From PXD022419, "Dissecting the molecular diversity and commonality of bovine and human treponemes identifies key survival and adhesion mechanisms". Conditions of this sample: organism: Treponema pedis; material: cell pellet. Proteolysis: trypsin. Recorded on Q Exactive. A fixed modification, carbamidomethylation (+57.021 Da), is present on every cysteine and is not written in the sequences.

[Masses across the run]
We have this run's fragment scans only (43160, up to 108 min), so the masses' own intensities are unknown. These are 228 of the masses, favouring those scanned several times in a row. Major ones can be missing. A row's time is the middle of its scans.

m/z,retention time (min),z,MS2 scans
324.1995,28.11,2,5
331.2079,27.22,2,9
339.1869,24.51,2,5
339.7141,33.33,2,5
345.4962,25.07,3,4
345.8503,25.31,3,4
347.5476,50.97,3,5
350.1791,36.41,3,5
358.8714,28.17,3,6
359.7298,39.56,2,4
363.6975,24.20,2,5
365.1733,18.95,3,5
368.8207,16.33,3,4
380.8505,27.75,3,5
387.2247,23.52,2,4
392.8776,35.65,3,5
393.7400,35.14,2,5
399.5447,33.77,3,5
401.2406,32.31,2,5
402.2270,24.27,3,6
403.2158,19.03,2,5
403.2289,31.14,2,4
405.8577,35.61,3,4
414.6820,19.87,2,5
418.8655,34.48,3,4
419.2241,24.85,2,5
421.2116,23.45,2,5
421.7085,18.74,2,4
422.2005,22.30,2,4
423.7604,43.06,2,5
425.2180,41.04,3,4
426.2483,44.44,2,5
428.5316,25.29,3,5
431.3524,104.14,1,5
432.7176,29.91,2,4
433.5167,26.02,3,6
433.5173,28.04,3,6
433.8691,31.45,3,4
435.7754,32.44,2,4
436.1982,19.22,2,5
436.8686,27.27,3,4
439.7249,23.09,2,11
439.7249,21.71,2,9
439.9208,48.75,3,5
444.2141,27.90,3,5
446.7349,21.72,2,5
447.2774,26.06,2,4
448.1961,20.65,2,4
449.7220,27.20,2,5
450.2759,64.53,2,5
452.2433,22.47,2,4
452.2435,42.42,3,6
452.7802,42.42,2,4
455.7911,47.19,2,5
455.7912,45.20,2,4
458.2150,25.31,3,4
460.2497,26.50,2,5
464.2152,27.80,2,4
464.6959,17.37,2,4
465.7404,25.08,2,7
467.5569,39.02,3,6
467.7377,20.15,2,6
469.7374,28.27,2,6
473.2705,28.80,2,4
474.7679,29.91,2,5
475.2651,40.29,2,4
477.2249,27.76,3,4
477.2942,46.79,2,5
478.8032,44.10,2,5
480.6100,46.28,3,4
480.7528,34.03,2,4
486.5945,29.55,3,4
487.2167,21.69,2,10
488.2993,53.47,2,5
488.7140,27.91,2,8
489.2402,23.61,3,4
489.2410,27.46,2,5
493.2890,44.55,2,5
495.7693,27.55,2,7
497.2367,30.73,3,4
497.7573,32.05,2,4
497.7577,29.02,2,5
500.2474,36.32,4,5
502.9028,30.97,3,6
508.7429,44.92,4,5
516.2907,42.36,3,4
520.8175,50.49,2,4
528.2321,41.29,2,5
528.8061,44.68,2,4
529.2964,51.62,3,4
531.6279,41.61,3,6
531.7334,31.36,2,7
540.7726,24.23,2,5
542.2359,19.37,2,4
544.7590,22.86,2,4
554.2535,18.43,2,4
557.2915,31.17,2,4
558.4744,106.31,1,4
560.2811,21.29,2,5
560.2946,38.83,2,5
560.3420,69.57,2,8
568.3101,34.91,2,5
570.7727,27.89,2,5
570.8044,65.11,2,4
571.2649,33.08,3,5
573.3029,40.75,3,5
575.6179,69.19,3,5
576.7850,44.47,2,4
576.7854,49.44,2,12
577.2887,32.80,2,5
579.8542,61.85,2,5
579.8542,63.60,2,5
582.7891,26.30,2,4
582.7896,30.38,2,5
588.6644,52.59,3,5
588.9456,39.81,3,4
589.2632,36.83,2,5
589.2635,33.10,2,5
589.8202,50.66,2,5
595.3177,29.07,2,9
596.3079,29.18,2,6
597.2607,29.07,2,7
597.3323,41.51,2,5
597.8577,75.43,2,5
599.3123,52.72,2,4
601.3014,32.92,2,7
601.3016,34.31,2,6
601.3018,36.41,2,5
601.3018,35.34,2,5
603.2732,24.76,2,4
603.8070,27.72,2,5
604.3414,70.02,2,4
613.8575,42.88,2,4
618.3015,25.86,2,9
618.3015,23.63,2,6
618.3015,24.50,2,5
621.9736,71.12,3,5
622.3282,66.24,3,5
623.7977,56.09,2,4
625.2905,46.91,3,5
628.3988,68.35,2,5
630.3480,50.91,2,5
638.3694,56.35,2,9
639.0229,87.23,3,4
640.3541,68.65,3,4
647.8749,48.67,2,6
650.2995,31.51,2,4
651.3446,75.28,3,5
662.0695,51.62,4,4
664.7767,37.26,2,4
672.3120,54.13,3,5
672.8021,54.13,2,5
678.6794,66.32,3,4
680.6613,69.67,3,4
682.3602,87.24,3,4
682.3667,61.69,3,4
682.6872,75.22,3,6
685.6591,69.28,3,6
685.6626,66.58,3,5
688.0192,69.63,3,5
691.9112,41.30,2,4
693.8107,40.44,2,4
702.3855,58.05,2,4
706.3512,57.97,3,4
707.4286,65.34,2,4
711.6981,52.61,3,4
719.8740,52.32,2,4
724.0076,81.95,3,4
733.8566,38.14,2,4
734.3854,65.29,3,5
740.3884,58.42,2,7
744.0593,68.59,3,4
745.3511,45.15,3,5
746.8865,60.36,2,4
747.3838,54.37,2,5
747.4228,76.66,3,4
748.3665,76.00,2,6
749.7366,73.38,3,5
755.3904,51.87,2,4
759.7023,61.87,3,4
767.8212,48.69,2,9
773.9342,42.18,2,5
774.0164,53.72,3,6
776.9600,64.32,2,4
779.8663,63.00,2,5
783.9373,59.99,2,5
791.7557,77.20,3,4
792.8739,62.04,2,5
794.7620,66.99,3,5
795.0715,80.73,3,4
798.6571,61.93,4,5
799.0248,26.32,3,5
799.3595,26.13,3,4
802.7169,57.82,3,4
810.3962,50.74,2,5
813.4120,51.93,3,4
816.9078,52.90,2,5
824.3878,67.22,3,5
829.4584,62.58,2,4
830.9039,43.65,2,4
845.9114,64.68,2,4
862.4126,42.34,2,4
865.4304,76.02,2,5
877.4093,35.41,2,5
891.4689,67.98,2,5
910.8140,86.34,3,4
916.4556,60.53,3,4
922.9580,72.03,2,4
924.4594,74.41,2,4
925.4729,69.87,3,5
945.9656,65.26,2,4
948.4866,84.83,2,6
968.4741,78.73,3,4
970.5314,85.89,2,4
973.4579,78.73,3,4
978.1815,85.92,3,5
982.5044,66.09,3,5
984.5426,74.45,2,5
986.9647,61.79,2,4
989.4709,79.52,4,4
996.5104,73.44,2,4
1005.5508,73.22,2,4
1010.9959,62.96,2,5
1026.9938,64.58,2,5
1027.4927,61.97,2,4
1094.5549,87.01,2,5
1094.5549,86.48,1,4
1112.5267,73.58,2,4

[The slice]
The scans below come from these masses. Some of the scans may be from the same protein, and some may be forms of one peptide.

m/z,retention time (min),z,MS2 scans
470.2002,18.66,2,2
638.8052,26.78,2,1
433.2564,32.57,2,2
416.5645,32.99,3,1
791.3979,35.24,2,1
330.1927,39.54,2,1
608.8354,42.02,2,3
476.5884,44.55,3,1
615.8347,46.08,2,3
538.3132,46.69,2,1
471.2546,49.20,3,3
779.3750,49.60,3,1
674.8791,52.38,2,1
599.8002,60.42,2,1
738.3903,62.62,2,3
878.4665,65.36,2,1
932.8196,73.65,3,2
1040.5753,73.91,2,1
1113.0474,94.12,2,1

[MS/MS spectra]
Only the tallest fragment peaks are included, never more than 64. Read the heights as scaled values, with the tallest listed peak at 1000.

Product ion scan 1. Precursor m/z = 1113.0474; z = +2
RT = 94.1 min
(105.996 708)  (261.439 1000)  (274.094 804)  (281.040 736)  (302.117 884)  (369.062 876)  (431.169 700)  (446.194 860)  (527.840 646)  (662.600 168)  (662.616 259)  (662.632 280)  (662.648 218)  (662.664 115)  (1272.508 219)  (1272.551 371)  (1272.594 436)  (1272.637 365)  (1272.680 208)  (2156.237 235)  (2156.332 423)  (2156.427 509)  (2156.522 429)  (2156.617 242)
Candidate: no confident match

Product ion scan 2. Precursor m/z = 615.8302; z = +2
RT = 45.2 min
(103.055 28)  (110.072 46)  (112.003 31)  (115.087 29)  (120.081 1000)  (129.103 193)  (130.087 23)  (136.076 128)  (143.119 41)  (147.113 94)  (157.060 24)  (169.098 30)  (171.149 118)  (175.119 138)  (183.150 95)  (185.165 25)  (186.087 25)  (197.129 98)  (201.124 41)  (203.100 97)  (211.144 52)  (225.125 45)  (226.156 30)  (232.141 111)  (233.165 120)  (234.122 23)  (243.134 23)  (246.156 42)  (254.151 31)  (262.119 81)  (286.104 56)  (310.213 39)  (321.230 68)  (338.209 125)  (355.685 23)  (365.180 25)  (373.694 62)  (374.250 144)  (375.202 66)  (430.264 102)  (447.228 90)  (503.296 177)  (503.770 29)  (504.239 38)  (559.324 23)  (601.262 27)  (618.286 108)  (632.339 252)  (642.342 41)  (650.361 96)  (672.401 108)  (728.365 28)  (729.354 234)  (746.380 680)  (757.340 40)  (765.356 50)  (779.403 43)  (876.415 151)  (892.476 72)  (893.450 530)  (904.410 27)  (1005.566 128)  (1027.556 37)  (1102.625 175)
Candidate: (-17.03)-QLIFNEEARK (about even, 50%); or (-17.03)-QLLFNEEARK (about even, 50%)
Ion assignments (top candidate): 120.081 [immonium F], 129.103 [y1-H2O], 130.087 [y1-NH3], 147.113 [y1], 197.129 [a2], 225.125 [b2], 234.122 [internal-FN-CO], 262.119 [internal-FN], 310.213 [a3], 338.209 [b3], 365.180 [y6-NH3++], 373.694 [y6++], 374.250 [y3], 375.202 [internal-IFN], 447.228 [y7++], 503.296 [y4], 503.770 [y8++], 632.339 [y5], 728.365 [b6], 729.354 [y6-NH3], 746.380 [y6], 876.415 [y7-NH3], 893.450 [y7]

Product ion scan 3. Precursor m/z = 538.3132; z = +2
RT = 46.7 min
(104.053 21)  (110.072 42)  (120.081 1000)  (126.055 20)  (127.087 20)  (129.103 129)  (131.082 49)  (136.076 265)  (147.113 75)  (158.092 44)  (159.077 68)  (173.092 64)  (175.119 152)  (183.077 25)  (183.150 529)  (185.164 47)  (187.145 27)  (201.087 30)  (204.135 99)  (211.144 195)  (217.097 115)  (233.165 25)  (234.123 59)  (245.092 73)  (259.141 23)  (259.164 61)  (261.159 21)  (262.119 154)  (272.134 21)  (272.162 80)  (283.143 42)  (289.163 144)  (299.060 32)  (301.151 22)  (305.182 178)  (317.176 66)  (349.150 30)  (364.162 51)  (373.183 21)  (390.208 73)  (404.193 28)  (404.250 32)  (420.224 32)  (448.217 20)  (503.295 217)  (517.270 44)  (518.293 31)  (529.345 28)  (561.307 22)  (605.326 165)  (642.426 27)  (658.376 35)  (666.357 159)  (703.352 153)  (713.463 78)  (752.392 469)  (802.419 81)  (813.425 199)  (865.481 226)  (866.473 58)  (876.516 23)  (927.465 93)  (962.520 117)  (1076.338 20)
Candidate: IPLFSNVTGK (more likely than not, 80%); or IPIFSNVTGK (less likely, 20%)
Ion assignments (top candidate): 120.081 [immonium F], 129.103 [y1-H2O], 131.082 [internal-TG-CO], 147.113 [y1], 159.077 [internal-TG], 183.150 [a2], 204.135 [y2], 211.144 [b2], 233.165 [internal-LF-CO], 261.159 [internal-LF], 301.151 [internal-SNV], 305.182 [y3], 349.150 [internal-FSN], 404.250 [y4], 448.217 [internal-FSNV], 518.293 [y5], 605.326 [y6], 752.392 [y7], 865.481 [y8], 962.520 [y9]

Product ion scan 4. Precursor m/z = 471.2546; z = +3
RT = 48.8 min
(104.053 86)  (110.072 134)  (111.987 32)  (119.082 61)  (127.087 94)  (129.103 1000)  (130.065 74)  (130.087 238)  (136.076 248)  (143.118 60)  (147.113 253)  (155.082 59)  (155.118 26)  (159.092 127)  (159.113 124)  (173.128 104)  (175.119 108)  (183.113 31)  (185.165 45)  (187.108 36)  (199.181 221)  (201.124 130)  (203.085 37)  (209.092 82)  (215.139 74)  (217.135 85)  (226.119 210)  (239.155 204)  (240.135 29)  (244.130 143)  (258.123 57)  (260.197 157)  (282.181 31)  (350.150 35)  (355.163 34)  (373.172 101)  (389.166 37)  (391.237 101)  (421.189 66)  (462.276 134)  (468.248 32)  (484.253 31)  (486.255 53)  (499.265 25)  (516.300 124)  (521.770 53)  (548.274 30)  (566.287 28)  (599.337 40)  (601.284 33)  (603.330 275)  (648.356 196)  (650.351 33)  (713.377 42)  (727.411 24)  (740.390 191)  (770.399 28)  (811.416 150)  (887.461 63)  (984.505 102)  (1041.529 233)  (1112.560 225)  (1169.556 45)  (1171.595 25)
Candidate: LSVAGPFHSPLMR (almost certain, 99%)
Ion assignments: 104.053 [immonium M], 110.072 [immonium H], 173.128 [a2], 175.119 [y1], 183.113 [b2-H2O], 201.124 [b2], 226.119 [internal-AGP], 282.181 [b3-H2O], 484.253 [y8-NH3++], 499.265 [y4-NH3], 516.300 [y4], 548.274 [y10-NH3++], 603.330 [y5], 740.390 [y6], 887.461 [y7], 984.505 [y8], 1041.529 [y9], 1112.560 [y10]

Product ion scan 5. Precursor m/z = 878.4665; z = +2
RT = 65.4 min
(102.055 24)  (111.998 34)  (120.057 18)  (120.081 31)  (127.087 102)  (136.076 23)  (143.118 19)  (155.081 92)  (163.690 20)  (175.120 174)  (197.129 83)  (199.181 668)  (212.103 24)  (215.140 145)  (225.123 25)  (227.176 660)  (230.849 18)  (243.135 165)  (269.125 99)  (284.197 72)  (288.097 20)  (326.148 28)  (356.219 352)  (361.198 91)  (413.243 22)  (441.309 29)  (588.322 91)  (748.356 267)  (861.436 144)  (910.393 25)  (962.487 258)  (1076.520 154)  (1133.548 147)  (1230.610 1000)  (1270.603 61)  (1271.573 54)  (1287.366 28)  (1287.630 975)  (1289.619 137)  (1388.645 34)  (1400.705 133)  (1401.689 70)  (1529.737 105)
Candidate: LLEIGPGNTLCNLWR (almost certain, 99%)
Ion assignments: 102.055 [immonium E], 127.087 [internal-GP-CO], 155.081 [internal-GP], 175.120 [y1], 197.129 [internal-TL-H2O], 199.181 [a2], 212.103 [internal-GPG], 215.140 [internal-TL], 225.123 [internal-LE-H2O], 227.176 [b2], 243.135 [internal-LE], 269.125 [internal-PGN], 326.148 [internal-GPGN], 356.219 [b3], 361.198 [y2], 588.322 [y4], 748.356 [y5], 861.436 [y6], 962.487 [y7], 1076.520 [y8], 1133.548 [y9], 1230.610 [y10], 1270.603 [y11-NH3], 1287.630 [y11], 1400.705 [y12], 1529.737 [y13]

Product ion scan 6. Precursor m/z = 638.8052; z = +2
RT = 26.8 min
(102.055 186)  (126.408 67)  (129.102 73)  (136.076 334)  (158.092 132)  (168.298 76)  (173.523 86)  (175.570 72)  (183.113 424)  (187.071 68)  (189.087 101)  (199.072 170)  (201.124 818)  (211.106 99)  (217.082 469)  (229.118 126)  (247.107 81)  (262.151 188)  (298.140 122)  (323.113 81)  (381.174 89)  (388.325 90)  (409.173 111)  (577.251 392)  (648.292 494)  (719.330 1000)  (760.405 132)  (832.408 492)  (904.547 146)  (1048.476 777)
Candidate: EVSELAAGEESR (almost certain, 99%)
Ion assignments: 102.055 [a1], 158.092 [y1-NH3], 187.071 [internal-GE], 189.087 [internal-SE-CO], 199.072 [internal-SE-H2O], 201.124 [a2], 211.106 [b2-H2O], 217.082 [internal-SE], 229.118 [b2], 262.151 [y2], 298.140 [b3-H2O], 577.251 [y5], 648.292 [y6], 719.330 [y7], 832.408 [y8], 1048.476 [y10]

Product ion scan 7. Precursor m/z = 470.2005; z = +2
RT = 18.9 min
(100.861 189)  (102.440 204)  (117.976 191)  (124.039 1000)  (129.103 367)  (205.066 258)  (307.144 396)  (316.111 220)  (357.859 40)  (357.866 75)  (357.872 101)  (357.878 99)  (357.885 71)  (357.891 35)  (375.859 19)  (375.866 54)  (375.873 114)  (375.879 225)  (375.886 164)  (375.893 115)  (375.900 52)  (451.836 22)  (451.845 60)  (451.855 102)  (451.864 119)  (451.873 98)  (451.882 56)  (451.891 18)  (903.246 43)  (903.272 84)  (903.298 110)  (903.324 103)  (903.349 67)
Candidate: GM(+15.99)AEDICK (highly likely, 90%)
Ion assignments: 129.103 [y1-H2O], 205.066 [b2], 307.144 [y2]

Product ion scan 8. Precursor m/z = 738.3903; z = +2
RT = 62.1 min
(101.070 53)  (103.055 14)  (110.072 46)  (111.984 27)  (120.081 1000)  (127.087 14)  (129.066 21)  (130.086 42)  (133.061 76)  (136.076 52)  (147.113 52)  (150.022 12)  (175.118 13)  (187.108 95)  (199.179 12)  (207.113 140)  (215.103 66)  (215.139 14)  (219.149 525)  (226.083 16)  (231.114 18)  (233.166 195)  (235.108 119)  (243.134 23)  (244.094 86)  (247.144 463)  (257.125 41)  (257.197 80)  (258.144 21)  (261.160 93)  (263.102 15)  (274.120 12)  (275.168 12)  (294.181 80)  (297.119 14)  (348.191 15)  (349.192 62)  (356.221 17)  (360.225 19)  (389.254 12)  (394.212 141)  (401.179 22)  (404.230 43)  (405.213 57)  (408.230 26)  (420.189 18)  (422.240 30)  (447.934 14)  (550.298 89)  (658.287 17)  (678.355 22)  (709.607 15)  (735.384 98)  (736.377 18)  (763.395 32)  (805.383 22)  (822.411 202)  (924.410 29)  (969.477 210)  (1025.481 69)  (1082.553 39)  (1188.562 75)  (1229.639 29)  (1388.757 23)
Candidate: FVFLFSGQGAQFK (almost certain, 99%)
Ion assignments: 101.070 [immonium Q], 120.081 [immonium F], 129.066 [internal-GA], 130.086 [y1-NH3], 147.113 [y1], 207.113 [internal-FS-CO], 219.149 [a2], 233.166 [internal-FL-CO], 235.108 [internal-FS], 247.144 [b2], 257.125 [internal-QGA], 261.160 [internal-FL], 294.181 [y2], 348.191 [internal-LFS], 360.225 [internal-VFL], 394.212 [b3], 404.230 [y3-H2O], 405.213 [y3-NH3], 408.230 [internal-FLF], 420.189 [internal-FSGQ], 422.240 [y3], 550.298 [y5], 678.355 [y6], 735.384 [y7], 805.383 [y8-NH3], 822.411 [y8], 969.477 [y9], 1082.553 [y10], 1229.639 [y11]

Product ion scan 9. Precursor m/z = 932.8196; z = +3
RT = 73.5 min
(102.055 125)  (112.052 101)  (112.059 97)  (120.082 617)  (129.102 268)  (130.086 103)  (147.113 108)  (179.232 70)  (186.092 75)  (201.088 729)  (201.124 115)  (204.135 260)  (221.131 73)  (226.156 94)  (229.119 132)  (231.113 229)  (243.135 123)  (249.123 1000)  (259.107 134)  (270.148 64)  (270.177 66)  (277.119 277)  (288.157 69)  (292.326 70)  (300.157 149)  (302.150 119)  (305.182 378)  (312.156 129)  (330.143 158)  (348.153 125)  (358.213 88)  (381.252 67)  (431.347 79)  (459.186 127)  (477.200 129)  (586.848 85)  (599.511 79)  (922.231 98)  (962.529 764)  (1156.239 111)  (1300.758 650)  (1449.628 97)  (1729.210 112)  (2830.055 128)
Candidate: EFAEVLESVTFEDPKIPLFSNVTGK (highly likely, 90%)
Ion assignments: 102.055 [a1], 120.082 [immonium F], 129.102 [y1-H2O], 130.086 [y1-NH3], 147.113 [y1], 201.088 [internal-AE], 201.124 [internal-VT], 204.135 [y2], 226.156 [internal-PK], 229.119 [internal-EV], 243.135 [internal-LE], 249.123 [a2], 259.107 [b2-H2O], 277.119 [b2], 288.157 [y3-NH3], 300.157 [internal-AEV], 305.182 [y3], 330.143 [b3-H2O], 348.153 [b3], 358.213 [internal-PLF], 459.186 [b4-H2O], 477.200 [b4], 962.529 [y9], 1300.758 [y12]

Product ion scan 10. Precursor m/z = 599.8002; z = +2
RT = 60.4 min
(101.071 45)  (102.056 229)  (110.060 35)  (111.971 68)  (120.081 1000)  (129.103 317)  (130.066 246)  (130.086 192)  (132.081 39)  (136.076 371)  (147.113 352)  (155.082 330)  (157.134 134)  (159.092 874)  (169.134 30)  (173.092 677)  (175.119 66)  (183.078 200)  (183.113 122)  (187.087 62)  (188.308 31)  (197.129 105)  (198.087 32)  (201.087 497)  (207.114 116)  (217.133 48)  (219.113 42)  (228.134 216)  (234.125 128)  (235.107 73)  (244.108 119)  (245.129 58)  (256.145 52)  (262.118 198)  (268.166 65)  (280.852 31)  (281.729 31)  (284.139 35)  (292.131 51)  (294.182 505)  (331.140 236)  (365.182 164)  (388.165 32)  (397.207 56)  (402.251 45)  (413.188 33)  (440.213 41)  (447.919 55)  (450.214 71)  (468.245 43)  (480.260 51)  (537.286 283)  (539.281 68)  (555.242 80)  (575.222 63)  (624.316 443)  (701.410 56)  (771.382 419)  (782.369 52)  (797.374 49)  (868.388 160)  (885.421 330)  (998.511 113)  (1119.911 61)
Candidate: EALNFSGWFK (almost certain, 99%)
Ion assignments: 102.056 [a1], 120.081 [immonium F], 129.103 [y1-H2O], 130.086 [y1-NH3], 147.113 [y1], 159.092 [immonium W], 173.092 [a2], 183.078 [b2-H2O], 201.087 [b2], 207.114 [internal-FS-CO], 228.134 [internal-LN], 234.125 [internal-NF-CO], 235.107 [internal-FS], 244.108 [internal-GW], 262.118 [internal-NF], 292.131 [internal-FSG], 294.182 [y2], 331.140 [internal-SGW], 480.260 [y3], 537.286 [y4], 624.316 [y5], 771.382 [y6], 885.421 [y7], 998.511 [y8]

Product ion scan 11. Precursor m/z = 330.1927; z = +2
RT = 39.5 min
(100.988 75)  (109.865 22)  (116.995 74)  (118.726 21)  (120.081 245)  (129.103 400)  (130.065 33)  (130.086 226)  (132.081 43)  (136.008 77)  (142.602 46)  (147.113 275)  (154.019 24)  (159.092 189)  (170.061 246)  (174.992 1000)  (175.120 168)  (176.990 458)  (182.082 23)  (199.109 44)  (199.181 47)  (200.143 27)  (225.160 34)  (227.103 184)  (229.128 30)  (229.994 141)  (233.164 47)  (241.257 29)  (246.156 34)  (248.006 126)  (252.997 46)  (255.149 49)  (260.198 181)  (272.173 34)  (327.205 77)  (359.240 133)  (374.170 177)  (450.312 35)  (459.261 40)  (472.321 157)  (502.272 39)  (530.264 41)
Candidate: not identified

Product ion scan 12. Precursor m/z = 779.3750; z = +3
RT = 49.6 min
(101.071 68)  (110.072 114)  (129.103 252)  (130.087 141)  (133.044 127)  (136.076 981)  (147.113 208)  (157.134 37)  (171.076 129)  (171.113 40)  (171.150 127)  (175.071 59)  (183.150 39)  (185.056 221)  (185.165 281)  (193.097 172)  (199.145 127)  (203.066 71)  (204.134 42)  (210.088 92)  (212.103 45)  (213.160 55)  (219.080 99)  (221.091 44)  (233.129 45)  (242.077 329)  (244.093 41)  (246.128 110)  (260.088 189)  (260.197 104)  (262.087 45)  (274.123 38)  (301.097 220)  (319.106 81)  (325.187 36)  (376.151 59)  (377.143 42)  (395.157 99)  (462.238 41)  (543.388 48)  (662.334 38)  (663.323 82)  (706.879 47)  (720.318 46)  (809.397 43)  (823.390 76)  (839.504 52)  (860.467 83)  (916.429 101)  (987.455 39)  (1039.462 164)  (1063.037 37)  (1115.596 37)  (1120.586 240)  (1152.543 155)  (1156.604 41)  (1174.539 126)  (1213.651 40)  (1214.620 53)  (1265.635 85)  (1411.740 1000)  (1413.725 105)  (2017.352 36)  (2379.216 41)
Candidate: DSGYAGTCLPTGTSEHLSEIIK (highly likely, 90%)
Ion assignments: 110.072 [immonium H], 129.103 [y1-H2O], 130.087 [y1-NH3], 133.044 [immonium C(cam)], 136.076 [immonium Y], 147.113 [y1], 175.071 [a2], 185.056 [b2-H2O], 193.097 [internal-GY-CO], 203.066 [b2], 221.091 [internal-GY], 242.077 [b3-H2O], 246.128 [internal-CL-CO], 260.088 [b3], 260.197 [y2], 262.087 [internal-TC], 274.123 [internal-CL], 301.097 [internal-GTC-H2O], 319.106 [internal-GTC], 839.504 [y7], 1213.651 [y11], 1411.740 [y13]

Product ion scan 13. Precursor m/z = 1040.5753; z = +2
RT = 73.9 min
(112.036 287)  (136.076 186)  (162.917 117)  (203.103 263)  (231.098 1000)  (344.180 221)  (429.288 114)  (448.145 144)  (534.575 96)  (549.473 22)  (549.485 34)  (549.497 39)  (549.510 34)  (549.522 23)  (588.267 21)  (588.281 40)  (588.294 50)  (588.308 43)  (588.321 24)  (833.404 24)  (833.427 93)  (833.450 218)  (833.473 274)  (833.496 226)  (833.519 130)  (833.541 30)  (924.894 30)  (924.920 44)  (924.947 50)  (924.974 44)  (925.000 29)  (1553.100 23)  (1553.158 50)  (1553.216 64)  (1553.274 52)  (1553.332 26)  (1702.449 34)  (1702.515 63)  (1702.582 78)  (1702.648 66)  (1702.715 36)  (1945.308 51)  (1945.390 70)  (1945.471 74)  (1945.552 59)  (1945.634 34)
Candidate: TEIAYGGLIQSLPLTEFVK selected as M+1 (less likely, 25%); or none of these (more likely than not, 75%)
Ion assignments: 136.076 [immonium Y], 203.103 [a2], 231.098 [b2], 344.180 [b3], 833.473 [y7]

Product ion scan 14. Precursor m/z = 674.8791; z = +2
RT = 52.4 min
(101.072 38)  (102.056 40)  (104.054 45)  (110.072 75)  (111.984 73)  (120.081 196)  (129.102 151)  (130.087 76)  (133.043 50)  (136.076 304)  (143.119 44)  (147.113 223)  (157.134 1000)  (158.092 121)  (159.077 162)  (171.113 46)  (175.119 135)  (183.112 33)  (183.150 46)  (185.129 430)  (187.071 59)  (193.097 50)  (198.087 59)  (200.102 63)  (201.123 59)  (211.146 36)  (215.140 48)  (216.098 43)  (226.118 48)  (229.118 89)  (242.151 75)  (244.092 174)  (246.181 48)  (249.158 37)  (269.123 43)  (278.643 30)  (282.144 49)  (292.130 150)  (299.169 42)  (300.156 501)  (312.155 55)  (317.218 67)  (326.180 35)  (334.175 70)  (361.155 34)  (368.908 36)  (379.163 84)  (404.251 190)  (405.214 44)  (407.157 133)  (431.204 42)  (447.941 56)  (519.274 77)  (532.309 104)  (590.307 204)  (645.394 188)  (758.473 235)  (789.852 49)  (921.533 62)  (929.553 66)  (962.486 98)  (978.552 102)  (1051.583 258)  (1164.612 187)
Candidate: ALDAGYIIQSAVK (almost certain, 99%)
Ion assignments: 101.072 [immonium Q], 129.102 [y1-H2O], 130.087 [y1-NH3], 136.076 [immonium Y], 143.119 [internal-AV-CO], 147.113 [y1], 157.134 [a2], 159.077 [internal-SA], 171.113 [internal-AV], 185.129 [b2], 187.071 [internal-DA], 198.087 [internal-QS-H2O], 201.123 [internal-LD-CO], 216.098 [internal-QS], 229.118 [internal-LD], 242.151 [internal-IQ], 244.092 [internal-DAG], 246.181 [y2], 282.144 [b3-H2O], 292.130 [internal-AGY], 300.156 [b3], 317.218 [y3], 334.175 [internal-GYI], 404.251 [y4], 405.214 [internal-AGYI], 407.157 [internal-DAGY], 532.309 [y5], 645.394 [y6], 758.473 [y7], 921.533 [y8], 978.552 [y9]

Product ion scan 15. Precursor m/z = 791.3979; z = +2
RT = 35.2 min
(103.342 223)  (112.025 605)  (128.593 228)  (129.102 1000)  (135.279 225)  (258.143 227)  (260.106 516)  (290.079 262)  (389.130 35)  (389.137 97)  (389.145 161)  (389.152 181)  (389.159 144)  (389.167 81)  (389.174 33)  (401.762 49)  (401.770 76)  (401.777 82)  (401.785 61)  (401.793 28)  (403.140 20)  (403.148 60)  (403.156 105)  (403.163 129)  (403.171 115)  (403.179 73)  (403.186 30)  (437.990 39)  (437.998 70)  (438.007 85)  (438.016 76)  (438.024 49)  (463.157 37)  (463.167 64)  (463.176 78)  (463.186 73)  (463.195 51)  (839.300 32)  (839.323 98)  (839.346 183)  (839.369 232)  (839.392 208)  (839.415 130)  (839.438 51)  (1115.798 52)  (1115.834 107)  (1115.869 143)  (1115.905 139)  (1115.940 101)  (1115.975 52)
Candidate: VCELLKPYSDTEK (highly likely, 90%)
Ion assignments: 129.102 [y1-H2O], 258.143 [y2-H2O], 260.106 [b2], 389.152 [b3], 839.369 [y7]

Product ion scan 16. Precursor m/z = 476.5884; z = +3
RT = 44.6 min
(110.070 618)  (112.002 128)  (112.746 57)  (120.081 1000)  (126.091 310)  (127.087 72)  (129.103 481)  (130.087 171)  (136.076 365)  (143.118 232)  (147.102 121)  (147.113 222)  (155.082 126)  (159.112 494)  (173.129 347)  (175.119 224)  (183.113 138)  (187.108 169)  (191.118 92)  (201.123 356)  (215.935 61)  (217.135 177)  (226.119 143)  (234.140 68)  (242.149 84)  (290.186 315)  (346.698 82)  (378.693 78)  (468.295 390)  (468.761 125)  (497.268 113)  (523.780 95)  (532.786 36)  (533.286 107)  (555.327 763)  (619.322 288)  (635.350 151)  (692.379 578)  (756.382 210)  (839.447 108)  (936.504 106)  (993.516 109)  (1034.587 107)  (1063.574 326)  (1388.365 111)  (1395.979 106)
Against scan 4, the neutral mass is about 16.00 Da heavier. The peaks in common include that scan's b2 and y1. Moved by the same mass: scan 4's y5 to 619.322, y6 to 756.382.
Candidate: LSVAGPFHSPLM(+15.99)R (highly likely, 90%)
Ion assignments: 110.070 [immonium H], 120.081 [immonium F], 173.129 [a2], 175.119 [y1], 183.113 [b2-H2O], 201.123 [b2], 226.119 [internal-AGP], 346.698 [y6-CH4SO++], 378.693 [y6++], 468.295 [y4-CH4SO], 555.327 [y5-CH4SO], 619.322 [y5], 692.379 [y6-CH4SO], 756.382 [y6], 839.447 [y7-CH4SO], 936.504 [y8-CH4SO], 993.516 [b10]

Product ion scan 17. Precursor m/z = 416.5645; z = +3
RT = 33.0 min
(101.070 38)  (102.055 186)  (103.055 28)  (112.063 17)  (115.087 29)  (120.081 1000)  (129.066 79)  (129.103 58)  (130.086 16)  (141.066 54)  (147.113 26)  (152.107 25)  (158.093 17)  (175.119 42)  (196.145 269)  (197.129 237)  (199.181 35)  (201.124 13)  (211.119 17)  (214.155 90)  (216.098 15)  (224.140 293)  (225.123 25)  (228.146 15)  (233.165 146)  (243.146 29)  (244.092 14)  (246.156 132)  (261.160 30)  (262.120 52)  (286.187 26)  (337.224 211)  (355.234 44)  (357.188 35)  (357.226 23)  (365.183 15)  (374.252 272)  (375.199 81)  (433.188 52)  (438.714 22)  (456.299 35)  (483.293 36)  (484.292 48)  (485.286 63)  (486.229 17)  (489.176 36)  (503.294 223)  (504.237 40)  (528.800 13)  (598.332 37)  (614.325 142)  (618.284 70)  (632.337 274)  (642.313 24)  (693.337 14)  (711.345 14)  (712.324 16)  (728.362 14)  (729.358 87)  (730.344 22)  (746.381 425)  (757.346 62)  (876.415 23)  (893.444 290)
Candidate: QLIFNEEARK (about even, 50%); or QLLFNEEARK (about even, 50%)
Ion assignments (top candidate): 101.070 [a1], 102.055 [immonium E], 120.081 [immonium F], 129.103 [y1-H2O], 130.086 [y1-NH3], 147.113 [y1], 214.155 [a2], 216.098 [internal-NE-CO], 224.140 [b2-H2O], 225.123 [b2-NH3], 228.146 [internal-AR], 233.165 [internal-IF-CO], 243.146 [y4-H2O++], 244.092 [internal-NE], 261.160 [internal-IF], 262.120 [internal-FN], 286.187 [y2-NH3], 337.224 [b3-H2O], 355.234 [b3], 357.188 [internal-EAR], 357.226 [y3-NH3], 365.183 [y6-NH3++], 374.252 [y3], 438.714 [y7-NH3++], 484.292 [b4-H2O], 485.286 [y4-H2O], 486.229 [internal-EEAR], 503.294 [y4], 598.332 [b5-H2O], 614.325 [y5-H2O], 632.337 [y5], 728.362 [b6-NH3], 729.358 [y6-NH3], 746.381 [y6], 876.415 [y7-NH3], 893.444 [y7]

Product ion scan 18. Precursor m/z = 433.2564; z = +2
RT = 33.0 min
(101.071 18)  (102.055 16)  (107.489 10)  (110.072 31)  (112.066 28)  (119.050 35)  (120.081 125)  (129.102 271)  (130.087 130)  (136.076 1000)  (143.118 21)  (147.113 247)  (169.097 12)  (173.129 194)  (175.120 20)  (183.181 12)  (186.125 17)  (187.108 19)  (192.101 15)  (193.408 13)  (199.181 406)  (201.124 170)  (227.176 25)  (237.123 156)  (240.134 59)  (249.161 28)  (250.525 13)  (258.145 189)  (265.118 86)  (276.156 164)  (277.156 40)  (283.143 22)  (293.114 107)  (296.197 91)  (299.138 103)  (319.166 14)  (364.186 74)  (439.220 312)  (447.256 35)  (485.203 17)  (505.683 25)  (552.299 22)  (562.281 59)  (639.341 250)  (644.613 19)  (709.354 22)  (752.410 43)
Candidate: ILSIYEK (almost certain, 99%)
Ion assignments: 102.055 [immonium E], 129.102 [y1-H2O], 130.087 [y1-NH3], 136.076 [immonium Y], 147.113 [y1], 173.129 [internal-LS-CO], 199.181 [a2], 201.124 [internal-LS], 227.176 [b2], 249.161 [internal-IY-CO], 258.145 [y2-H2O], 265.118 [internal-YE-CO], 276.156 [y2], 277.156 [internal-IY], 293.114 [internal-YE], 296.197 [b3-H2O], 364.186 [internal-SIY], 439.220 [y3], 552.299 [y4], 639.341 [y5]

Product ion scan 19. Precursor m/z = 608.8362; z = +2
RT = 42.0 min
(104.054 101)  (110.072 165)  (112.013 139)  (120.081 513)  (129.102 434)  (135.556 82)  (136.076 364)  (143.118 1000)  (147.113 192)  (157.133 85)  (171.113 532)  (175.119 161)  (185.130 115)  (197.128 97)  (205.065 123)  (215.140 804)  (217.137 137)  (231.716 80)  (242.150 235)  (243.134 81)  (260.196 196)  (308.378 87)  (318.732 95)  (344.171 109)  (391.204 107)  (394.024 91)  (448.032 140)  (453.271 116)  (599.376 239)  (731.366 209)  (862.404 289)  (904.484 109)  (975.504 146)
Candidate: AVAAGM(+15.99)TPLELK (almost certain, 99%)
Ion assignments: 104.054 [immonium M], 129.102 [y1-H2O], 143.118 [a2], 147.113 [y1], 171.113 [b2], 242.150 [b3], 260.196 [y2], 453.271 [internal-PLEL], 599.376 [y5], 904.484 [y8], 975.504 [y9]

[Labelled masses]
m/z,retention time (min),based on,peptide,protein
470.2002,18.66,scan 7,GM(+15.99)AEDICK,Malonyl CoA-acyl carrier protein transacylase (S5ZW09)
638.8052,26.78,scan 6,EVSELAAGEESR,Malonyl CoA-acyl carrier protein transacylase (S5ZW09)
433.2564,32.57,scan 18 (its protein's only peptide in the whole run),ILSIYEK,DUF721 domain-containing protein (S5ZT30) (rests on one peptide)
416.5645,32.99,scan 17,QLIFNEEARK (I or L uncertain),groL
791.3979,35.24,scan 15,VCELLKPYSDTEK,Malonyl CoA-acyl carrier protein transacylase (S5ZW09)
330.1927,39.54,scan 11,unknown,-
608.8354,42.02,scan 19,AVAAGM(+15.99)TPLELK,groL
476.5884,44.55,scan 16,LSVAGPFHSPLM(+15.99)R,Malonyl CoA-acyl carrier protein transacylase (S5ZW09)
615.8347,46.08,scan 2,(-17.03)-QLIFNEEARK (I or L uncertain),groL
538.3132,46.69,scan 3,IPLFSNVTGK (I or L uncertain),Malonyl CoA-acyl carrier protein transacylase (S5ZW09)
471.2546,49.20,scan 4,LSVAGPFHSPLMR,Malonyl CoA-acyl carrier protein transacylase (S5ZW09)
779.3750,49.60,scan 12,DSGYAGTCLPTGTSEHLSEIIK,Malonyl CoA-acyl carrier protein transacylase (S5ZW09)
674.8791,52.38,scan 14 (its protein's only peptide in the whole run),ALDAGYIIQSAVK,"DHH super, subfamily 1 (S6A3F9) (rests on one peptide)"
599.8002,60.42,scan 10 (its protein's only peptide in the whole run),EALNFSGWFK,Sodium:sulfate symporter (S5ZWB3) (rests on one peptide)
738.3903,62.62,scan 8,FVFLFSGQGAQFK,Malonyl CoA-acyl carrier protein transacylase (S5ZW09)
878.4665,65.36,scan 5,LLEIGPGNTLCNLWR,Malonyl CoA-acyl carrier protein transacylase (S5ZW09)
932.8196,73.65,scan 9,EFAEVLESVTFEDPKIPLFSNVTGK,Malonyl CoA-acyl carrier protein transacylase (S5ZW09)
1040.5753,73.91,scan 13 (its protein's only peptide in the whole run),TEIAYGGLIQSLPLTEFVK selected as M+1 (only a guess),"DHH super, subfamily 1 (S6A3F9), if the peptide is right (rests on one peptide)"
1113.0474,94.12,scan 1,unknown,-

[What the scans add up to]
- Scans 2, 17 and 19: 2 peptides of Chaperonin GroEL (groL, A0A0B7GQ81, Treponema phagedenis). These scans cover residues 4-13 and 105-116 of its 544 residues.
- Scans 3, 4, 5, 6, 7, 8, 9, 12, 15 and 16: 9 peptides of Malonyl CoA-acyl carrier protein transacylase (TPE_2031, S5ZW09, Treponema pedis). These scans cover residues 3-23, 146-158, 199-211, 216-240 and 268-316 of its 320 residues.